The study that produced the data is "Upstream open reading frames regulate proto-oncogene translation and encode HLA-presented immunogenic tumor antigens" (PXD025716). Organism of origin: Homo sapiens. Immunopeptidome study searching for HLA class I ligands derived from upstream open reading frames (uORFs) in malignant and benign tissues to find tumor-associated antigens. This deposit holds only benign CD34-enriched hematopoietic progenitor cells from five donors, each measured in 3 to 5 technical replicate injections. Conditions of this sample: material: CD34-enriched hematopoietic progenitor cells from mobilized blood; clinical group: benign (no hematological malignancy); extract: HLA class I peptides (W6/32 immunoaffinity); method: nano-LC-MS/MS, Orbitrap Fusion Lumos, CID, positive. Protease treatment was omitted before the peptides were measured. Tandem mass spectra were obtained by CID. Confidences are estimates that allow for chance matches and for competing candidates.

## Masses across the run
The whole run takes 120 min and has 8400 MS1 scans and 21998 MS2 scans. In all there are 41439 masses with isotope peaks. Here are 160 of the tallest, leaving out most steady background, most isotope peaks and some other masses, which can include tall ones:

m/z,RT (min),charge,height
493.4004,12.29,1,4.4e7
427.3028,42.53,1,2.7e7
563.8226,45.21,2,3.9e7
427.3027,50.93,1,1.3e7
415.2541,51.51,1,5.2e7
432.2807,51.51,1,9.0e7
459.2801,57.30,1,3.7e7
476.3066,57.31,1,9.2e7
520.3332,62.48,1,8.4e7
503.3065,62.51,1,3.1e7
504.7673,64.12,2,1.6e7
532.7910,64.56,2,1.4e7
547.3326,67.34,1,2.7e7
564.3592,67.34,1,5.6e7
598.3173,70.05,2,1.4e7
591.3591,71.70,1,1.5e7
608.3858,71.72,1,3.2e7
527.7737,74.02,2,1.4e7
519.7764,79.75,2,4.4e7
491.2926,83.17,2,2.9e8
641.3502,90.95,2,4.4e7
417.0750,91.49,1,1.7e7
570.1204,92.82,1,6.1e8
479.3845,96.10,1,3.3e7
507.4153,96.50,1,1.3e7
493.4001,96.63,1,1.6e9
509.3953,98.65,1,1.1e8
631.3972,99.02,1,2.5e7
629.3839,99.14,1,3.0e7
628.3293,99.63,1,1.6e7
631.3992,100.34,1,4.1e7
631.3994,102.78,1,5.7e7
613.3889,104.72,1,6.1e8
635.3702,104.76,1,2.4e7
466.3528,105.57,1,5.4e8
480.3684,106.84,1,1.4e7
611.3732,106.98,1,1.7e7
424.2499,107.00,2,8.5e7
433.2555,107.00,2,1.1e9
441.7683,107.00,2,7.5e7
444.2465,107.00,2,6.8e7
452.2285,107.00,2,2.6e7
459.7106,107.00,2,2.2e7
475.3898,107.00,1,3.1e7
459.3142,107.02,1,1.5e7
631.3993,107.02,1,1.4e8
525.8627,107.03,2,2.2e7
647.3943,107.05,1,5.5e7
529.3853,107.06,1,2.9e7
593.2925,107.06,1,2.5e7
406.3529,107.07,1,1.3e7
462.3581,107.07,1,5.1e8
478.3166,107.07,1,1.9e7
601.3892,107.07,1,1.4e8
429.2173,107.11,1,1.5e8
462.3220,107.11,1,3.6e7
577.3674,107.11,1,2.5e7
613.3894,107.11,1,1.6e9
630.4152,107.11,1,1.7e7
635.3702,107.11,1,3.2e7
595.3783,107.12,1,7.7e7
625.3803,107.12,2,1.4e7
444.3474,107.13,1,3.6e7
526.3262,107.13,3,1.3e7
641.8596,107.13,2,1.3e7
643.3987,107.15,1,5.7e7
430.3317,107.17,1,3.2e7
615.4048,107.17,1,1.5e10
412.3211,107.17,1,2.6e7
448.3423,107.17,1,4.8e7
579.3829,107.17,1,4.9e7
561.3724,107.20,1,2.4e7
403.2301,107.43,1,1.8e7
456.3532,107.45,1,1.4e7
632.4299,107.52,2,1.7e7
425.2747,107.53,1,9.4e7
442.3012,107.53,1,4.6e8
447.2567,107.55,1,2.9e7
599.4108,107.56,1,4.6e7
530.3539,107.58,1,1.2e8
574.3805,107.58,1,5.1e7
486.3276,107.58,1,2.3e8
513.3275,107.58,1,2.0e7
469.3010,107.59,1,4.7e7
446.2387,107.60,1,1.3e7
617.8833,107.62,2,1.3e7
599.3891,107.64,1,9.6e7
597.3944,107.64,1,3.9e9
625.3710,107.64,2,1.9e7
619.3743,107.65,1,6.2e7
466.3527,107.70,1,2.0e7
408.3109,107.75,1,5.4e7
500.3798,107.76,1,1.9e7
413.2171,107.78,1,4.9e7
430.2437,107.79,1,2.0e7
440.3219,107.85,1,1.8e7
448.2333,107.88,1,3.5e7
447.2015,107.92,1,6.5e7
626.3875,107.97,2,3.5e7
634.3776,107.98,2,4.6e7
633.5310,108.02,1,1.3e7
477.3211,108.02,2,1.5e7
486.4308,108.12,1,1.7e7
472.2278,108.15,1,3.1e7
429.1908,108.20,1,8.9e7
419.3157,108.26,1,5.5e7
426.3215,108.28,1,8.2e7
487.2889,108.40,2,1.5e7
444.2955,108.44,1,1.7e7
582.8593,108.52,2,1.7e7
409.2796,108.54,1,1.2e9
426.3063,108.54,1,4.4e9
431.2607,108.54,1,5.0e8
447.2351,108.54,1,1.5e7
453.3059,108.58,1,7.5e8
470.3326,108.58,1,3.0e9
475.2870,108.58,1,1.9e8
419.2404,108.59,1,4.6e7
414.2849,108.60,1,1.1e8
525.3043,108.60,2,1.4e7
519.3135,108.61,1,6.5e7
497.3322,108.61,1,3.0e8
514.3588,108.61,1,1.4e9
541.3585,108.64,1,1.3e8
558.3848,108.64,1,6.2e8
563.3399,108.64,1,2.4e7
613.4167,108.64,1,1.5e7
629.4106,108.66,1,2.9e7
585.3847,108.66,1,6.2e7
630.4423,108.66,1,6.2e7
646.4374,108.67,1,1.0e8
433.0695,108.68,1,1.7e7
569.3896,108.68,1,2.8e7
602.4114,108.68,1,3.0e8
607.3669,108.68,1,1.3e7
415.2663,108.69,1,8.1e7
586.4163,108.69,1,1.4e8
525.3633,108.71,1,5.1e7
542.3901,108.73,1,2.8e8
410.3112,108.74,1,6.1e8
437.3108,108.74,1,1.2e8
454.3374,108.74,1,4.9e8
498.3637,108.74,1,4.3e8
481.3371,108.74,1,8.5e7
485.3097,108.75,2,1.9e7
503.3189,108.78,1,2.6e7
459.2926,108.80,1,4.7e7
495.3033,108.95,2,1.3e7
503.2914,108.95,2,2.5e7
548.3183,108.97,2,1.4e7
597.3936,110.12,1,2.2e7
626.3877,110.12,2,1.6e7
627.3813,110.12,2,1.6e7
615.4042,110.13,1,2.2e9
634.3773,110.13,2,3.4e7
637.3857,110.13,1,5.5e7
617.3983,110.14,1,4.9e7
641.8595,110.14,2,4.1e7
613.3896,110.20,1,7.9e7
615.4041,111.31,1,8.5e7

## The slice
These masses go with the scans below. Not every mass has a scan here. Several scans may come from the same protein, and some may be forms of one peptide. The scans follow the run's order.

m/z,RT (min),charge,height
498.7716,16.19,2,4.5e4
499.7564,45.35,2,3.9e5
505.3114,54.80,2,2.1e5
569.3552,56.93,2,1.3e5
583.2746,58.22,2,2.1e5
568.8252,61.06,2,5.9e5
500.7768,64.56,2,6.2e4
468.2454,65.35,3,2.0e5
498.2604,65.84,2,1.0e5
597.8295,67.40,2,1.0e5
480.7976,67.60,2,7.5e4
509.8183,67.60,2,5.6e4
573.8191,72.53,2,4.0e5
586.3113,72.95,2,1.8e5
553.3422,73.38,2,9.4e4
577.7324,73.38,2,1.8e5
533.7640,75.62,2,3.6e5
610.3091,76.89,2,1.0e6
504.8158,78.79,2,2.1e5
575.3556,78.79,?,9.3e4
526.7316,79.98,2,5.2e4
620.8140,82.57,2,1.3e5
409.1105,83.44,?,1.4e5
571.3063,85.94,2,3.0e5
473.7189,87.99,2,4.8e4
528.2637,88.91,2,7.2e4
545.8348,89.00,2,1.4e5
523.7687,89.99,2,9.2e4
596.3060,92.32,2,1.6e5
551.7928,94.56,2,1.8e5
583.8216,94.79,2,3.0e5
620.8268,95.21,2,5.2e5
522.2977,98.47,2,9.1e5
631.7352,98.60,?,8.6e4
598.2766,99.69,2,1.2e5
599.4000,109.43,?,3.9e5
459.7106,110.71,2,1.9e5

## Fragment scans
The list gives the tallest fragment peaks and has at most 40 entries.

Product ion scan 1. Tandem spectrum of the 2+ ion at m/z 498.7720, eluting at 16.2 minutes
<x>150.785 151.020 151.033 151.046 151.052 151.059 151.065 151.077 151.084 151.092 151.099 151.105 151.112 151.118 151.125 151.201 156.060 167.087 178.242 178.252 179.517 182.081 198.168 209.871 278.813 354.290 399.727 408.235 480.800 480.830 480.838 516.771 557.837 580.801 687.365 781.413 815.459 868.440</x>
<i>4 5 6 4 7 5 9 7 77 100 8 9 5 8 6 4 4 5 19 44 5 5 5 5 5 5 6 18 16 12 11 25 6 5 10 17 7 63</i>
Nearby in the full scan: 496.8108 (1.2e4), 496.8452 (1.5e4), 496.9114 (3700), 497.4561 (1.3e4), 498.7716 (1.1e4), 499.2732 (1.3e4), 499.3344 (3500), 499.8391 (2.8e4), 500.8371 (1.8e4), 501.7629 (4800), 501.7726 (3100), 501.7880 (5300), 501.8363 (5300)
Matched peaks: y1 at 182.081; y7 at 781.413; y8 at 868.440; b7 at 687.365; b8 at 815.459; b8^2 at 408.235
Peptide: KSSVDAVKY
ID confidence: high, 90%
Lower-ranked matches: n/a
From: Collagen alpha-1(VI) chain (COL6A1, P12109)

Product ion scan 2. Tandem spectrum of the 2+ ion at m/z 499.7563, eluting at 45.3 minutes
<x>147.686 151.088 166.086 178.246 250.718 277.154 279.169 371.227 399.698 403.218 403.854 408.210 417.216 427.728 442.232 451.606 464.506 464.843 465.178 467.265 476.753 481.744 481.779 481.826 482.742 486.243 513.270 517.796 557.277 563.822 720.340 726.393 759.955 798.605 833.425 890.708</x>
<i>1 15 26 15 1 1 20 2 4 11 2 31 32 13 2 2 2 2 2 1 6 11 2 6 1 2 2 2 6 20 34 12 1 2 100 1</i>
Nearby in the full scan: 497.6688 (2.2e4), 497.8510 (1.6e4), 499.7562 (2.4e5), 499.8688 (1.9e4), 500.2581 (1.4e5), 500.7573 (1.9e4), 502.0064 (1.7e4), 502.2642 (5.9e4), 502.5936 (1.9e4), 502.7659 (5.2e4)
Matched peaks: y1 at 166.086; y2 at 279.169; y3 at 442.232; y4 at 513.270; y6 at 726.393; y7^2 at 427.728; b5 at 486.243; b6 at 557.277; b7 at 720.340; b8 at 833.425; b8^2 at 417.216; b8-18^2 at 408.210; internal YL at 277.154
Peptide: GSQGRAYLF
ID confidence: very high, 99%
Lower-ranked matches: n/a
From: Protein yippee-like 2 (YPEL2, Q96QA6) (or a close relative)

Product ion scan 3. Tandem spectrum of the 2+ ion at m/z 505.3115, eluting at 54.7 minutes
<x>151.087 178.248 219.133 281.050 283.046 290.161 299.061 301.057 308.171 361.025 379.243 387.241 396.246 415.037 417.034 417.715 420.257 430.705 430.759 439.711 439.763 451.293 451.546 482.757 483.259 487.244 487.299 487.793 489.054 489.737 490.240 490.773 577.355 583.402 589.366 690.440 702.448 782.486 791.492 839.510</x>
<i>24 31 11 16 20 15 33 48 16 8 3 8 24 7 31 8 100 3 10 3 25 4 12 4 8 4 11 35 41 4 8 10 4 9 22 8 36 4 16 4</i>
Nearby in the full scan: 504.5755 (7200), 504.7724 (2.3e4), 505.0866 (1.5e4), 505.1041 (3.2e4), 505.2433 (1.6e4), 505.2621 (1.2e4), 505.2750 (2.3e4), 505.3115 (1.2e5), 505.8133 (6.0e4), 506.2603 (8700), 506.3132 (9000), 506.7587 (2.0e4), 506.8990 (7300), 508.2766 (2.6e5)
Matched peaks: y2 at 219.133; y5 at 589.366; y6 at 702.448; y7 at 839.510; y7^2 at 420.257; b3 at 308.171; b5 at 577.355; b6 at 690.440; b7 at 791.492; b7^2 at 396.246; b8^2 at 439.763; b3-18 at 290.161; b7-18^2 at 387.241; b8-18^2 at 430.759
Peptide: GLHLRLTSL
ID confidence: very high, 99%
Lower-ranked matches: n/a
From: Necdin (NDN, Q99608)

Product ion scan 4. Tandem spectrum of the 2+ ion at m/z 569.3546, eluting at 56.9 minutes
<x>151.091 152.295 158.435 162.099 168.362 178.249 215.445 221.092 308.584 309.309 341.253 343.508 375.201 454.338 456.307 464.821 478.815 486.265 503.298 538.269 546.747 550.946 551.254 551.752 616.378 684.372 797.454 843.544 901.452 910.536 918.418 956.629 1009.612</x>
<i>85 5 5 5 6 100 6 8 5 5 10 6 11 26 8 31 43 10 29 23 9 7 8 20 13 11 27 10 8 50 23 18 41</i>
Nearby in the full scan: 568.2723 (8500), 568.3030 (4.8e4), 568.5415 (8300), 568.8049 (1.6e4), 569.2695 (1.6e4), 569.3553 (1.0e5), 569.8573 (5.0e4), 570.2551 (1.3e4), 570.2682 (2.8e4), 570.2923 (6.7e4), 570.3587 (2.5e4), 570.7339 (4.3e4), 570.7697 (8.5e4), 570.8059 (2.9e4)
Matched peaks: y5 at 684.372; y6 at 797.454; y7 at 910.536; y8 at 1009.612; b3 at 341.253; b4 at 454.338; b7 at 843.544; b8 at 956.629; b8^2 at 478.815; y4-18 at 538.269; internal NFL at 375.201; internal LKNF at 503.298
Peptide: KVILKNFLY
ID confidence: very high, 99%
Lower-ranked matches: n/a
From: GMP synthase [glutamine-hydrolyzing] (GMPS, P49915)

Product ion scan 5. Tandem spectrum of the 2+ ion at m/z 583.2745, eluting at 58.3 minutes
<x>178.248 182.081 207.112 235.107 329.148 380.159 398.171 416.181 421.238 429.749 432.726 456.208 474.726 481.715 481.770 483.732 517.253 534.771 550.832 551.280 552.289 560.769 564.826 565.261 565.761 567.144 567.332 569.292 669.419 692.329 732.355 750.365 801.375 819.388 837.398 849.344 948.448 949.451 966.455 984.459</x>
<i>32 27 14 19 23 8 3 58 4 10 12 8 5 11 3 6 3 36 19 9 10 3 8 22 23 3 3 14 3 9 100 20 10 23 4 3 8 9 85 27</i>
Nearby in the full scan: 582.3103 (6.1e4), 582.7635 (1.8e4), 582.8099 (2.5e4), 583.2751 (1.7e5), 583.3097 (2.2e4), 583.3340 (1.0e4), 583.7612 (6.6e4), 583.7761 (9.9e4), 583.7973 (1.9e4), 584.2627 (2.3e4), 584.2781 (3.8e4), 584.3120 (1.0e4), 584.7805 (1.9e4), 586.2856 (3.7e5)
Matched peaks: y1 at 182.081; y2 at 329.148; y3 at 416.181; y5 at 692.329; b6 at 750.365; b7 at 837.398; b8 at 984.459; y3-18 at 398.171; b4-18 at 456.208; b5-18 at 569.292; b6-18 at 732.355; b7-18 at 819.388; b8-18 at 966.455; b8-18^2 at 483.732; internal SF-28 at 207.112; internal SF at 235.107
Peptide: ESEKLYSFY
ID confidence: very high, 99%
Lower-ranked matches: n/a
From: Histone-lysine N-methyltransferase SMYD3 (SMYD3, Q9H7B4)

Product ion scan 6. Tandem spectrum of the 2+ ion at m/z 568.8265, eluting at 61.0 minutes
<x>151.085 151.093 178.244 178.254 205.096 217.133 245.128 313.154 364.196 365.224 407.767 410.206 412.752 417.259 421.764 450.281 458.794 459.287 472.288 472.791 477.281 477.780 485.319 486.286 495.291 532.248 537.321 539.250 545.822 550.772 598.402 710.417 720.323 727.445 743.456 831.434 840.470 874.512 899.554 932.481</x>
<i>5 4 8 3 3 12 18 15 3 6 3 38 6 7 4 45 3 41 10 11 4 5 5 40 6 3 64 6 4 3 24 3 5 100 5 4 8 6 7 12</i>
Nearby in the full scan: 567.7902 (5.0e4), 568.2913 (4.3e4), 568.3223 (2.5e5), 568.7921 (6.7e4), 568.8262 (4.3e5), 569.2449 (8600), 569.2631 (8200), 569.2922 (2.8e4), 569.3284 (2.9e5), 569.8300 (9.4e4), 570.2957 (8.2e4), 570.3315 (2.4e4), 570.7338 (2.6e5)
Matched peaks: y2 at 313.154; y3 at 410.206; y4 at 539.250; b4 at 485.319; b5 at 598.402; b6 at 727.445; b7^2 at 412.752; b8^2 at 486.286; b6-17 at 710.417; b8-18^2 at 477.281; internal PF-28 at 217.133; internal PF at 245.128
Peptide: RSKLIEPFF
ID confidence: very high, 99%
Lower-ranked matches: n/a
From: Poly(A)-specific ribonuclease PARN (PARN, O95453)

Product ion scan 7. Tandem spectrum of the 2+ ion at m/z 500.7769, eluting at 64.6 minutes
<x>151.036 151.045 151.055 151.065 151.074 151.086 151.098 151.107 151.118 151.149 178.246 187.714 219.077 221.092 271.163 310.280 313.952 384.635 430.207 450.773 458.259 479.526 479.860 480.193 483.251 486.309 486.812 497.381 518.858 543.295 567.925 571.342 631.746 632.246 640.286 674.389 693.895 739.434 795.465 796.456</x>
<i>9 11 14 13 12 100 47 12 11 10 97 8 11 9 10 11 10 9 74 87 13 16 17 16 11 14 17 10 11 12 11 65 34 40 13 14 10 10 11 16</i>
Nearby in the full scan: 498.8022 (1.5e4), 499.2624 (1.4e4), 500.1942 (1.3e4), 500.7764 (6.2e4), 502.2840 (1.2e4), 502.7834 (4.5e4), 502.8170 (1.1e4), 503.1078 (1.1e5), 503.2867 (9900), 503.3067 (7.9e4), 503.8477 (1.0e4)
Matched peaks: y4 at 430.207; y5 at 543.295; b4 at 458.259; b5 at 571.342; b7 at 739.434; b8 at 796.456
Peptide: KSELLPAGW
ID confidence: very high, 99%
Lower-ranked matches: n/a
From: Proteasome inhibitor PI31 subunit (PSMF1, Q92530)

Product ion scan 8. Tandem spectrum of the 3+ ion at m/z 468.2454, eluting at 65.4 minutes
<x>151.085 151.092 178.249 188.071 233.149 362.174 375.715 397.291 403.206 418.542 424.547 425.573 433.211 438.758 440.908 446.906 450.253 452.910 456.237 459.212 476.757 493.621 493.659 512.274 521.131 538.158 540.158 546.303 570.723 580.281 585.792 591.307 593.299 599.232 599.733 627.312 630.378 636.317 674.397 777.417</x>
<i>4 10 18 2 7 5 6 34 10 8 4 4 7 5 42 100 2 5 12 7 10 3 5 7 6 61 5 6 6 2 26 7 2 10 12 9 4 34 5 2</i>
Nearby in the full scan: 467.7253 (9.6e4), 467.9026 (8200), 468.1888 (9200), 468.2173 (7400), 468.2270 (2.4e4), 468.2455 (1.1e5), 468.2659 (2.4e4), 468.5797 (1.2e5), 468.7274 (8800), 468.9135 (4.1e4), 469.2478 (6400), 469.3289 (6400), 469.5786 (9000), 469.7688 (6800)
Matched peaks: y2 at 233.149; b4 at 546.303; b5 at 674.397; b7^2 at 476.757; b8^2 at 512.274; b9^2 at 585.792; b10^2 at 636.317; y3-18 at 362.174; y4-18 at 433.211; y5-18 at 580.281; b10-18^2 at 627.312
Peptide: RIFEKMFAM[+15.9949]TL
ID confidence: very high, 99%
Lower-ranked matches: n/a
From: Nck-associated protein 1-like (NCKAP1L, P55160)

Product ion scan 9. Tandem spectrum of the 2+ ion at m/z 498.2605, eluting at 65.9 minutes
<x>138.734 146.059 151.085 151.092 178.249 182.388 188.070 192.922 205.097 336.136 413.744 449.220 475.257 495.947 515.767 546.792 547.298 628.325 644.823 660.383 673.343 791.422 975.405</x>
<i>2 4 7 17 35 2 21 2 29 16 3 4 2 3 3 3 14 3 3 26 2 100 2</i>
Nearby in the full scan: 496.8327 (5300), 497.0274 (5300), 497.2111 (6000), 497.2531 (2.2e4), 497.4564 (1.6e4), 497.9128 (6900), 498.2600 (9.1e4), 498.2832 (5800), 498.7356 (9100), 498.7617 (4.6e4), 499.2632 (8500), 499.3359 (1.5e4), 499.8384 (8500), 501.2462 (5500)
Matched peaks: y1 at 205.097; y2 at 336.136; y3 at 449.220; b5 at 547.298; b6 at 660.383; b7 at 791.422
Peptide: RVYGALMW
ID confidence: high, 90%
Lower-ranked matches: n/a
From: EH domain-containing protein 2 (EHD2, Q9NZN4) (or a close relative)

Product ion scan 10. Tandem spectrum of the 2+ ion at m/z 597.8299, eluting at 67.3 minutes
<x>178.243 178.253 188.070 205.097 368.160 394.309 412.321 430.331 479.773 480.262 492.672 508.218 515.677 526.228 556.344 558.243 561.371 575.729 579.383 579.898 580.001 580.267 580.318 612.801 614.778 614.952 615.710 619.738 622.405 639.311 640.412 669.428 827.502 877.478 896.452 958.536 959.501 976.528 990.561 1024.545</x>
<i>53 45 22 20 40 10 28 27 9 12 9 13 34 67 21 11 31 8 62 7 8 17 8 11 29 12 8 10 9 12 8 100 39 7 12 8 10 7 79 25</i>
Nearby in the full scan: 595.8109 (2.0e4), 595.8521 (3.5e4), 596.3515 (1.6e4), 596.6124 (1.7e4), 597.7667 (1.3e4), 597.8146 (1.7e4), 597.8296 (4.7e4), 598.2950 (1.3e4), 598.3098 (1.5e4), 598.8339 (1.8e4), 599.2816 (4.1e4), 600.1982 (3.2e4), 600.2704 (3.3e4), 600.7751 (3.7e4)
Matched peaks: y1 at 205.097; y2 at 368.160; y4 at 526.228; y5 at 639.311; y8 at 896.452; y9 at 1024.545; b6 at 556.344; b7 at 669.428; b9 at 827.502; b10 at 990.561; y4-18 at 508.218
Peptide: VAKGSLIGTYW
ID confidence: very high, 99%
Lower-ranked matches: n/a
From: Tectonin beta-propeller repeat-containing protein 2 (TECPR2, O15040)

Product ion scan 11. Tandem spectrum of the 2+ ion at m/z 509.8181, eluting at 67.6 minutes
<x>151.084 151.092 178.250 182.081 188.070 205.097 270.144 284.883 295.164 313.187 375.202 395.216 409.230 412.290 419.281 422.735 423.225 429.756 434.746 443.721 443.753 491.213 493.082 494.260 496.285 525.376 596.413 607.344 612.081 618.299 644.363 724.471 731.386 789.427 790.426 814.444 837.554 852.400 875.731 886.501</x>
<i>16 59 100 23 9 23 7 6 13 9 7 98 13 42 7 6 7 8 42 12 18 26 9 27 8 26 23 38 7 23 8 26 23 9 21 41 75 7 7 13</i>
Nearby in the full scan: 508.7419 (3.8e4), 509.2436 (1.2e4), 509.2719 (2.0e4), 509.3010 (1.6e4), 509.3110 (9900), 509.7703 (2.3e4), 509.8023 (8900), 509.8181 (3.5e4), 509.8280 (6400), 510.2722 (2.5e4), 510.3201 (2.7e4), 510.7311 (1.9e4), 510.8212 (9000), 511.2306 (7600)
Matched peaks: y1 at 182.081; y2 at 295.164; y3 at 423.225; y4 at 494.260; y5 at 607.344; b4 at 412.290; b5 at 525.376; b6 at 596.413; b7 at 724.471; b8 at 837.554; b8^2 at 419.281; internal LAQ at 313.187
Peptide: KVAILAQLY
ID confidence: very high, 99%
Lower-ranked matches: n/a
From: Coiled-coil domain-containing protein 97 (CCDC97, Q96F63)

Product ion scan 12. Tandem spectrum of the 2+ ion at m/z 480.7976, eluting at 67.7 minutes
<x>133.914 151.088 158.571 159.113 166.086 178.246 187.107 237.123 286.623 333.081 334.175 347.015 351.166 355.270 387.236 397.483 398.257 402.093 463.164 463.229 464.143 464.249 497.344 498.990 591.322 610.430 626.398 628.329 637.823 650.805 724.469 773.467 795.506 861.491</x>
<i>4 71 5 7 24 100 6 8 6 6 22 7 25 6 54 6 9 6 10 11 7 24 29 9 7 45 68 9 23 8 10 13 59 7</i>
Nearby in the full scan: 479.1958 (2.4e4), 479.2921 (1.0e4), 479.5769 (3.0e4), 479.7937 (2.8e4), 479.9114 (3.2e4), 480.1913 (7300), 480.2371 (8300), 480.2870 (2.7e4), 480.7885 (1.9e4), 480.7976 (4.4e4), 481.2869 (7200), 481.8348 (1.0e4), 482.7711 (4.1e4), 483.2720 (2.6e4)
Matched peaks: y1 at 166.086; y2 at 237.123; y3 at 351.166; y4 at 464.249; b3 at 355.270; b5 at 497.344; b6 at 610.430; b7 at 724.469; b8 at 795.506; b8^2 at 398.257
Peptide: KLLAAINAF
ID confidence: very high, 99%
Lower-ranked matches: n/a
From: Intermediate conductance calcium-activated potassium channel protein 4 (KCNN4, O15554)

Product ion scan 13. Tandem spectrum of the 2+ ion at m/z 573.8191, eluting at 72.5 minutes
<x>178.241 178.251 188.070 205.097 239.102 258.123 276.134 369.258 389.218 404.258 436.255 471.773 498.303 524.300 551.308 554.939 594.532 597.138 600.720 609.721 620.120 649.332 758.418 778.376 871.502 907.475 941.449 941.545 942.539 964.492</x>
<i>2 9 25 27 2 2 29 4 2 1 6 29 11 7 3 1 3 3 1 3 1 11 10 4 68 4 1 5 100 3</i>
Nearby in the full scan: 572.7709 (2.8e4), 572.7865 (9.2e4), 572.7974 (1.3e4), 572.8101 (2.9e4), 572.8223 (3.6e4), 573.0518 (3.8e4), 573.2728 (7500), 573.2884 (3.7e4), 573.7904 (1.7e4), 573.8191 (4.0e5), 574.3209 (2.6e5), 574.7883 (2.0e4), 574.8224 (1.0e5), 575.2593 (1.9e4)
Matched peaks: y1 at 205.097; y2 at 276.134; y3 at 389.218; y5 at 649.332; y6 at 778.376; b3 at 369.258; b4 at 498.303; b6 at 758.418; b7 at 871.502; b7^2 at 436.255; b8 at 942.539; b8^2 at 471.773; y2-18 at 258.123
Peptide: RIVEPYIAW
ID confidence: very high, 99%
Lower-ranked matches: n/a
From: Large ribosomal subunit protein uL30 (RPL7, P18124)

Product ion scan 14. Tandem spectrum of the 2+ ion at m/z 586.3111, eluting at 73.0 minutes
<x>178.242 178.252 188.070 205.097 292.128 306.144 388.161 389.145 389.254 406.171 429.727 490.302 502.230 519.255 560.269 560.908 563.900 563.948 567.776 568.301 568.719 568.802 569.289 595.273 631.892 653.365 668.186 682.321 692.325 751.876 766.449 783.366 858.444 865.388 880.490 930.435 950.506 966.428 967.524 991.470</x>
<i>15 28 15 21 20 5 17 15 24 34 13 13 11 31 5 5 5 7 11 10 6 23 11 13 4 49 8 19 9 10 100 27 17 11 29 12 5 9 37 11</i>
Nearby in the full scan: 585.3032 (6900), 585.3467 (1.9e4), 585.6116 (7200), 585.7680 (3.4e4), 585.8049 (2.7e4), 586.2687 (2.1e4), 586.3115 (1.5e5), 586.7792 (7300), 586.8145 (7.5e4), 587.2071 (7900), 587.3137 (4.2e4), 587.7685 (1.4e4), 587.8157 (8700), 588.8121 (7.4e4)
Matched peaks: y1 at 205.097; y2 at 292.128; y3 at 406.171; y4 at 519.255; y5 at 682.321; y6 at 783.366; y7 at 930.435; b3 at 389.254; b4 at 490.302; b5 at 653.365; b6 at 766.449; b7 at 880.490; b8 at 967.524; y3-18 at 388.161; y3-17 at 389.145; y4-17 at 502.230
Peptide: KIFTYINSW
ID confidence: very high, 99%
Lower-ranked matches: n/a
From: Ubiquitin carboxyl-terminal hydrolase 34 (USP34, Q70CQ2)

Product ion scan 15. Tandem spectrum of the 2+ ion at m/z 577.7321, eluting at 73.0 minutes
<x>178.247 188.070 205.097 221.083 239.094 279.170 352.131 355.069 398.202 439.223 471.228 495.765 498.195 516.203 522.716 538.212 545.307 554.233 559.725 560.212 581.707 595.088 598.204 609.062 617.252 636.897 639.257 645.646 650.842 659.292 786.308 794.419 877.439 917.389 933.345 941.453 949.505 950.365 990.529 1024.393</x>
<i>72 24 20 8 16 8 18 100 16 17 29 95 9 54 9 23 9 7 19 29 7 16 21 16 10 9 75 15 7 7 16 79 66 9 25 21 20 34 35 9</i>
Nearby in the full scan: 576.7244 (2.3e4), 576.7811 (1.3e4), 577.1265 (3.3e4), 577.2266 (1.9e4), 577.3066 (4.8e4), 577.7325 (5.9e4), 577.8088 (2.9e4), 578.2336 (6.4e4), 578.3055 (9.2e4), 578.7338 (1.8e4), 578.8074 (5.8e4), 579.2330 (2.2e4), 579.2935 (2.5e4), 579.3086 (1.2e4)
Matched peaks: y1 at 205.097; y2 at 352.131; y3 at 538.212; y4 at 639.257; b6 at 516.203; b7 at 617.252; b9 at 950.365; b6-18 at 498.195; b8-17 at 786.308; b9-17 at 933.345
Peptide: GTADGNTWM[+15.9949]W
ID confidence: high, 90%
Lower-ranked matches: n/a
From: Angio-associated migratory cell protein (AAMP, Q13685)

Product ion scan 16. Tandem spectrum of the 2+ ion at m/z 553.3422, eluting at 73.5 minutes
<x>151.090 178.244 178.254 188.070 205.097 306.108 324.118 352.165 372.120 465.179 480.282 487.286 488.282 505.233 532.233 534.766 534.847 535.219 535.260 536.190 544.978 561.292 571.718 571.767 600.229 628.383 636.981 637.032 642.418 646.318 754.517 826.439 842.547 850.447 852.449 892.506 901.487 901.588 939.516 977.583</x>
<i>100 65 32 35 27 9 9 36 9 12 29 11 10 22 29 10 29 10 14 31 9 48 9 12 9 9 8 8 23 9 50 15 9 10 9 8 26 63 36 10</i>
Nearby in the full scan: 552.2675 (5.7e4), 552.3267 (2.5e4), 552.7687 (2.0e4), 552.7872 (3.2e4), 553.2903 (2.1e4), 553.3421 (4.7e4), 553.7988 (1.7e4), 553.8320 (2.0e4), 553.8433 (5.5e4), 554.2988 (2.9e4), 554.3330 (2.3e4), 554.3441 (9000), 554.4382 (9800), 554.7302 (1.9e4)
Matched peaks: y1 at 205.097; y2 at 352.165; y8 at 977.583; b7 at 754.517; b8 at 901.588
Peptide: KSKLIALFW
ID confidence: high, 90%
Lower-ranked matches: n/a
From: DNA-directed RNA polymerase I subunit RPA1 (POLR1A, O95602)

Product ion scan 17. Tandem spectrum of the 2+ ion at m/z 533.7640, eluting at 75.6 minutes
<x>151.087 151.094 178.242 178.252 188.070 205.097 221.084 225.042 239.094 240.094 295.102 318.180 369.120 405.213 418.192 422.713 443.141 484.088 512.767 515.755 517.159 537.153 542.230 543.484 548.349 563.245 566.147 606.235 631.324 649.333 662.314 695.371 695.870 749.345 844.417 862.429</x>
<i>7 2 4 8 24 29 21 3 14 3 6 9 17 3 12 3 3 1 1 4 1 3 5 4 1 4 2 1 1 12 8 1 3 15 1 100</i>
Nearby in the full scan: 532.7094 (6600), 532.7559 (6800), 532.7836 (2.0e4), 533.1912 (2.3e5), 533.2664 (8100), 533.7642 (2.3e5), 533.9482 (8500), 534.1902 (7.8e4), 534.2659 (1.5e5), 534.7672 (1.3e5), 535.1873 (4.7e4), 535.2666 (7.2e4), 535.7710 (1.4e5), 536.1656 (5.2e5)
Matched peaks: y1 at 205.097; y2 at 318.180; y3 at 405.213; y5 at 649.333; b4 at 418.192; b6 at 662.314; b7 at 749.345; b8 at 862.429; y5-18 at 631.324; b8-18 at 844.417; b8-18^2 at 422.713
Peptide: KSSDPFSLW
ID confidence: very high, 99%
Lower-ranked matches: n/a
From: Ubiquitin carboxyl-terminal hydrolase 34 (USP34, Q70CQ2)

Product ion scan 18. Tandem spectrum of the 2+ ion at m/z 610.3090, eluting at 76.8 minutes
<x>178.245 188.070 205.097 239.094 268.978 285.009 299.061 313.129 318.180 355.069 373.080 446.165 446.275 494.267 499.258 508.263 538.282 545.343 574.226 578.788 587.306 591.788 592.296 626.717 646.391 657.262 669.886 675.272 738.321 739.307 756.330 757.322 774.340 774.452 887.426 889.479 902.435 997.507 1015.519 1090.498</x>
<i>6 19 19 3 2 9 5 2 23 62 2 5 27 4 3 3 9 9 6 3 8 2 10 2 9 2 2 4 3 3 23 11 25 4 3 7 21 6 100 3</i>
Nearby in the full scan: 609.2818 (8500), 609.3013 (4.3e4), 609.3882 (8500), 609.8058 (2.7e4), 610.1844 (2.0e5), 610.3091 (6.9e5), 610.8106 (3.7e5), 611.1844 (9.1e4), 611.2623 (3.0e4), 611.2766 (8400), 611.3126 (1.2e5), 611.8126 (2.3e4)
Matched peaks: y1 at 205.097; y2 at 318.180; y3 at 446.275; y4 at 545.343; y5 at 646.391; y6 at 774.452; y7 at 889.479; y8^2 at 538.282; b4 at 446.165; b5 at 574.226; b6 at 675.272; b7 at 774.340; b8 at 902.435; b9 at 1015.519; b9^2 at 508.263; b3-18 at 313.129; b6-18 at 657.262; b7-18 at 756.330; b9-18 at 997.507; b9-18^2 at 499.258
Peptide: GSWDQTVKLW
ID confidence: very high, 99%
Lower-ranked matches: n/a
From: Mitotic checkpoint protein BUB3 (BUB3, O43684) (or a close relative)

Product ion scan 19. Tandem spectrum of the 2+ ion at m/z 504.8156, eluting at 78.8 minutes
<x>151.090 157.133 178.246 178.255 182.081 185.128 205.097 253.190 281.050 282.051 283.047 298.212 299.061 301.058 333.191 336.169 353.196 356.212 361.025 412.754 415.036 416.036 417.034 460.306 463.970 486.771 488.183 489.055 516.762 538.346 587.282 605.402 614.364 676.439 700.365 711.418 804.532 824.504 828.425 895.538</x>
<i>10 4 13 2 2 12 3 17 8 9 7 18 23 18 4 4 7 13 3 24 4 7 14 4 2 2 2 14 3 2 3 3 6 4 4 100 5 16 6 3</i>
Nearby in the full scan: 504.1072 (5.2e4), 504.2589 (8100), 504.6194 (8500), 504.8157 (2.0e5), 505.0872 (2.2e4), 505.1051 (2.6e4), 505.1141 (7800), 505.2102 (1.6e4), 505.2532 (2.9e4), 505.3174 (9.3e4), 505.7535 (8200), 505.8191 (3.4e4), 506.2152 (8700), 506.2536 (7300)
Matched peaks: y1 at 205.097; y2 at 333.191; y5 at 614.364; y6 at 711.418; y6^2 at 356.212; y7 at 824.504; y7^2 at 412.754; y8 at 895.538; b2 at 185.128; b3 at 298.212; b6 at 605.402; b7 at 676.439; b8 at 804.532; a2 at 157.133
Peptide: IALPPIAKW
ID confidence: very high, 99%
Lower-ranked matches: n/a
From: Lipopolysaccharide-responsive and beige-like anchor protein (LRBA, P50851) (or a close relative)

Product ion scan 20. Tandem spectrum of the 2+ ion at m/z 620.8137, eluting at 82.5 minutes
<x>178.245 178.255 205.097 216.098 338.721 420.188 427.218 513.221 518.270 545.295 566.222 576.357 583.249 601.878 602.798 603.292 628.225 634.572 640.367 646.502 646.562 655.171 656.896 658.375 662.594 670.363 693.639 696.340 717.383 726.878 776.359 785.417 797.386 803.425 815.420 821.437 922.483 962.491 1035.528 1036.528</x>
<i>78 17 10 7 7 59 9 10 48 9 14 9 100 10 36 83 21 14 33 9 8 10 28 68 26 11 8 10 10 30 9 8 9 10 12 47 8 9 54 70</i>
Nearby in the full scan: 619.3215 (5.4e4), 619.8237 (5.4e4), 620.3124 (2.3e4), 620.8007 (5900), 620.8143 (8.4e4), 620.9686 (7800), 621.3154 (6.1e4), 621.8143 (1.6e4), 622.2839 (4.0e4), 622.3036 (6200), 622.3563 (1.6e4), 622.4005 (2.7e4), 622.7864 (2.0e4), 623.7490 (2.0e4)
Matched peaks: y1 at 205.097; y3 at 420.188; y4 at 583.249; y5 at 696.340; y6 at 797.386; b5 at 545.295; b6 at 658.375; b7 at 821.437; b8 at 922.483; b9 at 1036.528; y4-17 at 566.222; b4-17 at 427.218; b6-18 at 640.367; b7-18 at 803.425; internal TN at 216.098
Peptide: QTITTLYTNW
ID confidence: very high, 99%
Lower-ranked matches: n/a
From: Nck-associated protein 1-like (NCKAP1L, P55160)

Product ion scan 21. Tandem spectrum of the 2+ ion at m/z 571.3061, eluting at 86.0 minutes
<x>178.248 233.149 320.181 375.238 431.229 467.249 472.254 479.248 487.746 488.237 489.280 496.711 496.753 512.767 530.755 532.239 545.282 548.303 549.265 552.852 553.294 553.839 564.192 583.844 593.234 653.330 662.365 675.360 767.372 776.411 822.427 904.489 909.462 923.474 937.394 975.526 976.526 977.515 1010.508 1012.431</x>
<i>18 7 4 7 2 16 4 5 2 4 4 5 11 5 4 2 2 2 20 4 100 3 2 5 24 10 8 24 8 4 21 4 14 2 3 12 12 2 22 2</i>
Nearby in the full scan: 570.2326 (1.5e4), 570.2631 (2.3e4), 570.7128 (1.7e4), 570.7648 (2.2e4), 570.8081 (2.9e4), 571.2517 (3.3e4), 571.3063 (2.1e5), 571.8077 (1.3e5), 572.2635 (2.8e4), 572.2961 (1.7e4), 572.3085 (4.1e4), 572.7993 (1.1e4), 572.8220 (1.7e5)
Matched peaks: y2 at 233.149; y3 at 320.181; y4 at 467.249; y5 at 653.330; y6 at 767.372; b3 at 375.238; b4 at 489.280; b5 at 675.360; b6 at 822.427; b7 at 909.462; b8 at 1010.508; b4-17 at 472.254; b8-18^2 at 496.753
Peptide: KVFNWFSTL
ID confidence: very high, 99%
Lower-ranked matches: n/a
From: Zinc finger protein 430 (ZNF430, Q9H8G1)
Likely interfering peptide: KLYAWELAF (2+), giving y4 at 479.248; b5 at 662.365; b7 at 904.489; b8 at 975.526

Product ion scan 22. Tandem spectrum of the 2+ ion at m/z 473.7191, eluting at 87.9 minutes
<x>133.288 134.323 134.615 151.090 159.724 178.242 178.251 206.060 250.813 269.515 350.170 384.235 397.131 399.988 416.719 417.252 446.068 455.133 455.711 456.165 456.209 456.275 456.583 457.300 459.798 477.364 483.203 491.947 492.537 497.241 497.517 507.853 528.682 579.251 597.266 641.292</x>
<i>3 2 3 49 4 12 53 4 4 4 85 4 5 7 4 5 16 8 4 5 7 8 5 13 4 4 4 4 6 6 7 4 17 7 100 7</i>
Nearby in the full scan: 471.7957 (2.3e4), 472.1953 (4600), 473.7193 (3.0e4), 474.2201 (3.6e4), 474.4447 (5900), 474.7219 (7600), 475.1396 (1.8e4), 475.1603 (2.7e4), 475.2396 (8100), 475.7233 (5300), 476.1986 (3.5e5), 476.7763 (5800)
Matched peaks: y3 at 350.170; y4 at 497.241; y6 at 641.292; b6 at 597.266; b6-18 at 579.251
Peptide: SAFSGFPSF
ID confidence: high, 90%
Lower-ranked matches: n/a
From: DnaJ homolog subfamily B member 6 (DNAJB6, O75190)

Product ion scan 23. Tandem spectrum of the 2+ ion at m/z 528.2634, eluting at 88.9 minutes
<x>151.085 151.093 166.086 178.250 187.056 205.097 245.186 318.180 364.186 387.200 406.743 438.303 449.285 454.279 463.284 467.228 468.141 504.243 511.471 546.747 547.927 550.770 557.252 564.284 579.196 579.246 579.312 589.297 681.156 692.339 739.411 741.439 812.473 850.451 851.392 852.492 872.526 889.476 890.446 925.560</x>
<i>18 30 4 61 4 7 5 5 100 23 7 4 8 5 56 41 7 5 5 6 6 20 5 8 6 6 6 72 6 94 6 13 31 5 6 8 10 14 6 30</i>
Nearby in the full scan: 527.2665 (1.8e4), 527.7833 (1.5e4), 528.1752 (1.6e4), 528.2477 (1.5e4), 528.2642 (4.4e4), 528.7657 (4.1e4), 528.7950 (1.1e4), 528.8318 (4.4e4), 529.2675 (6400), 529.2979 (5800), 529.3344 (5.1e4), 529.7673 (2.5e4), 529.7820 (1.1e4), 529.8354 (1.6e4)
Matched peaks: y1 at 166.086; y3 at 364.186; y5 at 589.297; b4 at 467.228; b5 at 564.284; b6 at 692.339; b8 at 890.446
Peptide: ATFFPQPTF
ID confidence: very high, 99%
Lower-ranked matches: n/a
From: Protein kinase C theta type (PRKCQ, Q04759)

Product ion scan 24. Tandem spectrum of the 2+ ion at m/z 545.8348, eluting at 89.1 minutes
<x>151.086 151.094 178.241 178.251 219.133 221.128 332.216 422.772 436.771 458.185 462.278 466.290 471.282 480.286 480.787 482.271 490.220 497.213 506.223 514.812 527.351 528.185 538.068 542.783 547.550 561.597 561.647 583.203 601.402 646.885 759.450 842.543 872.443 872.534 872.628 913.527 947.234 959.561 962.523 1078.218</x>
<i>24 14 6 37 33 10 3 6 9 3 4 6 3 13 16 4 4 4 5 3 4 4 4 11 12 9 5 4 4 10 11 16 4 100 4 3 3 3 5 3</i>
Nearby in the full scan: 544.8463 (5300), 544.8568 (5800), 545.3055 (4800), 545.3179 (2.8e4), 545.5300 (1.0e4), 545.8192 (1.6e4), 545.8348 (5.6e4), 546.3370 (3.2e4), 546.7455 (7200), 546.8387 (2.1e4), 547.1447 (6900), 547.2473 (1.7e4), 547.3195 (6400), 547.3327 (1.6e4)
Matched peaks: y2 at 219.133; y3 at 332.216; y5 at 601.402; y7 at 842.543; b6 at 759.450; b7 at 872.534; b7^2 at 436.771; b8 at 959.561; b8^2 at 480.286; b8-18^2 at 471.282; a2 at 221.128
Peptide: TFLQRLISL
ID confidence: high, 95%
Lower-ranked matches: n/a
From: Lipopolysaccharide-responsive and beige-like anchor protein (LRBA, P50851)

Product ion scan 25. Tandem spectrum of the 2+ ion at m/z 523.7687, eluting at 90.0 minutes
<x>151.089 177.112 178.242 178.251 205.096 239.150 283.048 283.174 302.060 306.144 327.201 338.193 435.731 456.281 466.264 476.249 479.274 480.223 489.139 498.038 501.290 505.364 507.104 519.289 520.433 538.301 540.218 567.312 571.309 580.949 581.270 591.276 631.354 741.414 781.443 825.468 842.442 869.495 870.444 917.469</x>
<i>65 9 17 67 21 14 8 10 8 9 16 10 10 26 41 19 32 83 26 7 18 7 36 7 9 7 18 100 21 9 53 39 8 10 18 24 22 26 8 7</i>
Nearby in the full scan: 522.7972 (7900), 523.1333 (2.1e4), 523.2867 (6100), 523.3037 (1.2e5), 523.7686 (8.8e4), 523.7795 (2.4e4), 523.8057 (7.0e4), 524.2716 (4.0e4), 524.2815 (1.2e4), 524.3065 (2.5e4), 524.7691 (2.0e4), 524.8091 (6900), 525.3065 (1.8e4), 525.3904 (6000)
Matched peaks: y1 at 205.096; y3 at 480.223; y4 at 581.270; b5 at 466.264; b6 at 567.312; b8 at 842.442; y7-18 at 870.444
Peptide: GTPPLTFQW
ID confidence: high, 90%
Lower-ranked matches: n/a
From: Basement membrane-specific heparan sulfate proteoglycan core protein (HSPG2, P98160)

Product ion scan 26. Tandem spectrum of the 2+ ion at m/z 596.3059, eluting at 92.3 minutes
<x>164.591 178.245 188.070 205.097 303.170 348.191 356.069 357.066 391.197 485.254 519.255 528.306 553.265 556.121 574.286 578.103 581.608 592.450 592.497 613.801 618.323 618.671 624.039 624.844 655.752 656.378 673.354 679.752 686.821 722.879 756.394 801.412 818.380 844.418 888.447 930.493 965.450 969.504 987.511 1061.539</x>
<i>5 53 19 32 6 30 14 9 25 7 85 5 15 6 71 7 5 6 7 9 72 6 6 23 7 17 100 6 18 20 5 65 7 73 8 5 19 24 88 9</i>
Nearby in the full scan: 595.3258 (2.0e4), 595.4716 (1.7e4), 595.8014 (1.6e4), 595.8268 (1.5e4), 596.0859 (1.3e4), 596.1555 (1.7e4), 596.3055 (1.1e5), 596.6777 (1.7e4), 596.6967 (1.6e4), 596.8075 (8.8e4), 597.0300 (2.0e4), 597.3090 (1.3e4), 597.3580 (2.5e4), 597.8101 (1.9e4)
Matched peaks: y1 at 205.097; y3 at 391.197; y5 at 519.255; y6 at 618.323; y8 at 844.418; b3 at 348.191; b5 at 574.286; b6 at 673.354; b8 at 801.412; b9 at 888.447; b10 at 987.511; b10-18 at 969.504
Peptide: TVFPEVGASVW
ID confidence: very high, 99%
Lower-ranked matches: n/a
From: Prolyl 4-hydroxylase subunit alpha-1 (P4HA1, P13674)

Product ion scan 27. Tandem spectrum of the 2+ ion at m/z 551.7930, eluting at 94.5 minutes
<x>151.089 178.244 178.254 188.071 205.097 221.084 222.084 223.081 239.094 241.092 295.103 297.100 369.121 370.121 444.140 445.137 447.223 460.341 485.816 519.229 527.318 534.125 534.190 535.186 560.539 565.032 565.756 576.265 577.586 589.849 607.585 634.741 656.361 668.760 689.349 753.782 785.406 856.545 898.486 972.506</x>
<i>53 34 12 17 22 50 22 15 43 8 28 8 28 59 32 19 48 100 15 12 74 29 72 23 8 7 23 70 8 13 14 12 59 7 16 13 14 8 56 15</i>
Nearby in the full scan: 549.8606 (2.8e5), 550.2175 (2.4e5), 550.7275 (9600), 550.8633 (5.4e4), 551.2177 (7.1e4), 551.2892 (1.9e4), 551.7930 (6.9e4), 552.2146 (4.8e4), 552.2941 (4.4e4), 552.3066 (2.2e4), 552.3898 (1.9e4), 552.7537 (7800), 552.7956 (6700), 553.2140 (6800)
Matched peaks: y1 at 205.097; y3 at 447.223; y4 at 576.265; y5 at 689.349; b5 at 527.318; b6 at 656.361; b7 at 785.406; b8 at 898.486
Peptide: ATLQIEELW
ID confidence: very high, 99%
Lower-ranked matches: n/a
From: PMS1 protein homolog 1 (PMS1, P54277)

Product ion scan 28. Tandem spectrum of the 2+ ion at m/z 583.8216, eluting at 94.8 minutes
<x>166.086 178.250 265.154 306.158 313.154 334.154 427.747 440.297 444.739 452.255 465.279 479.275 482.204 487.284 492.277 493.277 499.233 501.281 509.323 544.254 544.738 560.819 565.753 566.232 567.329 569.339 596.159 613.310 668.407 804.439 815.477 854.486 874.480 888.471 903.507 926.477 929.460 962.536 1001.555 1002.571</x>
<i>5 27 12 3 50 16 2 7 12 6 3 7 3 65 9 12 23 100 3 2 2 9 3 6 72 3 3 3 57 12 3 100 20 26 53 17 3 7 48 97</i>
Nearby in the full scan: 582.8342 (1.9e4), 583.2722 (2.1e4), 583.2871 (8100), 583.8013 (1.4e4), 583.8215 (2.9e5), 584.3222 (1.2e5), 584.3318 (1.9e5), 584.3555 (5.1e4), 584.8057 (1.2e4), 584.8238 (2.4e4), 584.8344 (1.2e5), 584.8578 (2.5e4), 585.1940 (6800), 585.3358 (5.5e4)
Matched peaks: y1 at 166.086; y2 at 313.154; y3 at 499.233; b4 at 440.297; b5 at 569.339; b6 at 668.407; b7 at 854.486; b7^2 at 427.747; b8 at 1001.555; b8^2 at 501.281; b8-18^2 at 492.277; internal WF-28 at 306.158; internal WF at 334.154
Peptide: IGLREVWFF
ID confidence: very high, 99%
Lower-ranked matches: n/a
From: Moesin (MSN, P26038)

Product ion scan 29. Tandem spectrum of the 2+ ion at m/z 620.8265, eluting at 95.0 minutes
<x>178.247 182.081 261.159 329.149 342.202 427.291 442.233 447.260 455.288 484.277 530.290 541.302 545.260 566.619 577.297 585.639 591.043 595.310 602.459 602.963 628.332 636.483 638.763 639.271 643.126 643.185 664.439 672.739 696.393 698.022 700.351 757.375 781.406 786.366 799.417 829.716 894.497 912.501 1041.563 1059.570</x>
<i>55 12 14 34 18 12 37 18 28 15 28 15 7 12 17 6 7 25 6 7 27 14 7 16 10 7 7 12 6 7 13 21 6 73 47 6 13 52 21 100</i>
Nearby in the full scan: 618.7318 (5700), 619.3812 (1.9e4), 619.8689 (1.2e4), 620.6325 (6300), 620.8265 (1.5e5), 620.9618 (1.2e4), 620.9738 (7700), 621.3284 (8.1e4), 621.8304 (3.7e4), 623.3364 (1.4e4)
Matched peaks: y1 at 182.081; y2 at 329.149; y3 at 442.233; y4 at 541.302; y5 at 628.332; y6 at 757.375; b5 at 484.277; b7 at 700.351; b8 at 799.417; b9 at 912.501; b10 at 1059.570; b6-18 at 595.310; b8-18 at 781.406; b9-18 at 894.497; b10-18 at 1041.563; internal LF at 261.159; internal SVLF at 447.260
Peptide: LSSPVESVLFY
ID confidence: very high, 99%
Lower-ranked matches: n/a
From: Junction plakoglobin (JUP, P14923)

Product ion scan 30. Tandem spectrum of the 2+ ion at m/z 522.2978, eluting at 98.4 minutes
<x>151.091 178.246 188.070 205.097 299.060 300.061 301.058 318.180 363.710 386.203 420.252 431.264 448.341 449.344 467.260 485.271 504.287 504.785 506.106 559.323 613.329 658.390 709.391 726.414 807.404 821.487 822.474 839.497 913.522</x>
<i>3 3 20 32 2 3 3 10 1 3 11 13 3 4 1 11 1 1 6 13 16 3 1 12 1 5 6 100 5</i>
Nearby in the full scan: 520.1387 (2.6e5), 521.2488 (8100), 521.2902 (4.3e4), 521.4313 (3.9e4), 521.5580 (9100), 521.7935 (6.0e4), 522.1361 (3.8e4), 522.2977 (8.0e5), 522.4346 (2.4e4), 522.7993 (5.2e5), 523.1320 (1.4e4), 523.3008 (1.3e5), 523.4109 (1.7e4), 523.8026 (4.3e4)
Matched peaks: y1 at 205.097; y2 at 318.180; y3 at 431.264; y4 at 559.323; y5 at 658.390; b4 at 386.203; b5 at 485.271; b6 at 613.329; b7 at 726.414; b8 at 839.497; b5-18 at 467.260; b7-17 at 709.391; b8-18 at 821.487; b8-17 at 822.474
Peptide: QSGIVQLLW
ID confidence: very high, 99%
Lower-ranked matches: n/a
From: Angio-associated migratory cell protein (AAMP, Q13685)

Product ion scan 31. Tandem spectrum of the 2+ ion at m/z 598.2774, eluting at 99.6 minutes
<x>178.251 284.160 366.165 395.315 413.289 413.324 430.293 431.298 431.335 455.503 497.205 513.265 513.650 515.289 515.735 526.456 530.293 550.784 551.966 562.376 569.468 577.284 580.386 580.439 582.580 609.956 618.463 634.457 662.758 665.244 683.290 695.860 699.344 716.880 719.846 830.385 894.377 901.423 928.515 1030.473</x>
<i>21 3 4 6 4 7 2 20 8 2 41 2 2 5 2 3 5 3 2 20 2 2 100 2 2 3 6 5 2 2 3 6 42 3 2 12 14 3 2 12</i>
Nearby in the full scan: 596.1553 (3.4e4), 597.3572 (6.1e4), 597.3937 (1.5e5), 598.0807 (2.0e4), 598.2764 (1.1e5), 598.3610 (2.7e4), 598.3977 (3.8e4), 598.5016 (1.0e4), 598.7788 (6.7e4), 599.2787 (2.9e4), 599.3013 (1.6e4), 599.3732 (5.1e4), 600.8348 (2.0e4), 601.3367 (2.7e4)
Matched peaks: y3 at 366.165; y4 at 497.205; y5 at 683.290; y7 at 894.377; b5 at 513.265; b6 at 699.344; b7 at 830.385; b8 at 901.423; b9 at 1030.473; b3-18 at 284.160
Peptide: STLPNWMAEF
ID confidence: very high, 99%
Lower-ranked matches: n/a
From: Lymphoid-specific helicase (HELLS, Q9NRZ9)

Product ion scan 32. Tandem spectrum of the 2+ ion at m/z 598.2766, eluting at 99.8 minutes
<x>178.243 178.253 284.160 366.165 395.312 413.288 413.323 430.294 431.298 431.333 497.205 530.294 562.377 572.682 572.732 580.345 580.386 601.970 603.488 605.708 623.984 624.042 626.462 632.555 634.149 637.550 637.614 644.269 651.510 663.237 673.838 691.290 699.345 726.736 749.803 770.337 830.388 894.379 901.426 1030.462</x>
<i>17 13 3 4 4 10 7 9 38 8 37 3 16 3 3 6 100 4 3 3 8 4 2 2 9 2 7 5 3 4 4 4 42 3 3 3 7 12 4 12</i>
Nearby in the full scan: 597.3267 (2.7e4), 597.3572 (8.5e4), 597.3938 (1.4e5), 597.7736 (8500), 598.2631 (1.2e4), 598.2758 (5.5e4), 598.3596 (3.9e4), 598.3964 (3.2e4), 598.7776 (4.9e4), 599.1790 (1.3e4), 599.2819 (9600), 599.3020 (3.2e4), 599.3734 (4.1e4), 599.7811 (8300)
Same precursor as scan 31 and at about the same time. The peaks in common include that scan's b6, b7, b8, b9, y3, y4 and y7.
Matched peaks: y3 at 366.165; y4 at 497.205; y7 at 894.379; b6 at 699.345; b7 at 830.388; b8 at 901.426; b9 at 1030.462; b3-18 at 284.160
Peptide: STLPNWMAEF
ID confidence: very high, 99%
Lower-ranked matches: n/a
From: Lymphoid-specific helicase (HELLS, Q9NRZ9)

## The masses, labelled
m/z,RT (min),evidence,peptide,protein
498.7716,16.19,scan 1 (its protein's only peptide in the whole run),KSSVDAVKY,COL6A1 (rests on one peptide)
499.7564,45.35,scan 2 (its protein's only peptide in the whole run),GSQGRAYLF,YPEL2 (or a close relative) (rests on one peptide)
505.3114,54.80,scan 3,GLHLRLTSL,NDN
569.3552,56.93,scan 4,KVILKNFLY,GMPS
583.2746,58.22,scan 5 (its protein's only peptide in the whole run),ESEKLYSFY,SMYD3 (rests on one peptide)
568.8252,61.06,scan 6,RSKLIEPFF,PARN
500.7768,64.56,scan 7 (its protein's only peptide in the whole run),KSELLPAGW,PSMF1 (rests on one peptide)
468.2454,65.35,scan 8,RIFEKMFAM[+15.9949]TL,NCKAP1L
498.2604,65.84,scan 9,RVYGALMW,EHD2 (or a close relative)
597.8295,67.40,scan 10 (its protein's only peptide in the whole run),VAKGSLIGTYW,TECPR2 (rests on one peptide)
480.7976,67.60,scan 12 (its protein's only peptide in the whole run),KLLAAINAF,KCNN4 (rests on one peptide)
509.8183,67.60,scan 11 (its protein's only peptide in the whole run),KVAILAQLY,CCDC97 (rests on one peptide)
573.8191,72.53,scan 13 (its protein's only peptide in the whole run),RIVEPYIAW,RPL7 (rests on one peptide)
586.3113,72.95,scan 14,KIFTYINSW,USP34
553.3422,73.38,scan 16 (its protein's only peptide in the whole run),KSKLIALFW,POLR1A (rests on one peptide)
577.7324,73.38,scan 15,GTADGNTWM[+15.9949]W,AAMP
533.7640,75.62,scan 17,KSSDPFSLW,USP34
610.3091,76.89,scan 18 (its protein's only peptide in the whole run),GSWDQTVKLW,BUB3 (or a close relative) (rests on one peptide)
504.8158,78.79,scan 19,IALPPIAKW,LRBA (or a close relative)
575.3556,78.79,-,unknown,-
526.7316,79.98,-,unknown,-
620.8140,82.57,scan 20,QTITTLYTNW,NCKAP1L
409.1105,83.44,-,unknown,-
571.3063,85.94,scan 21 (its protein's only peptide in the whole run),KVFNWFSTL,ZNF430 (rests on one peptide)
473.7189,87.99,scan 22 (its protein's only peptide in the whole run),SAFSGFPSF,DNAJB6 (rests on one peptide)
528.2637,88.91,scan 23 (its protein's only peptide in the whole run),ATFFPQPTF,PRKCQ (rests on one peptide)
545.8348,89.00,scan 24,TFLQRLISL,LRBA
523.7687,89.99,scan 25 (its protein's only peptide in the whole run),GTPPLTFQW,HSPG2 (rests on one peptide)
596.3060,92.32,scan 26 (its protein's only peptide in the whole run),TVFPEVGASVW,P4HA1 (rests on one peptide)
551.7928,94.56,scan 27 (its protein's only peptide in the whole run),ATLQIEELW,PMS1 (rests on one peptide)
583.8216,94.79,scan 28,IGLREVWFF,MSN
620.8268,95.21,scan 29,LSSPVESVLFY,JUP
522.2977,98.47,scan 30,QSGIVQLLW,AAMP
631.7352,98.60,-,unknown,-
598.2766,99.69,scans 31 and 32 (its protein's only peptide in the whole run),STLPNWMAEF,HELLS (rests on one peptide)
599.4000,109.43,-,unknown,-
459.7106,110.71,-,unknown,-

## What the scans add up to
- Scans 8 and 20: 2 peptides of Nck-associated protein 1-like (NCKAP1L, P55160). These scans cover residues 546-556 and 783-792 of its 1127 residues.
- Scans 14 and 17: 2 peptides of Ubiquitin carboxyl-terminal hydrolase 34 (USP34, Q70CQ2). These scans cover residues 33-41 and 141-149 of its 3546 residues.
- Scans 15 and 30: 2 peptides of Angio-associated migratory cell protein (AAMP, Q13685). These scans cover residues 192-201 and 358-366 of its 434 residues.
- Scans 19 and 24: 2 peptides of Lipopolysaccharide-responsive and beige-like anchor protein (LRBA, P50851). These scans cover residues 217-225 and 1405-1413 of its 2863 residues. 1 of the peptides could also come from a close relative.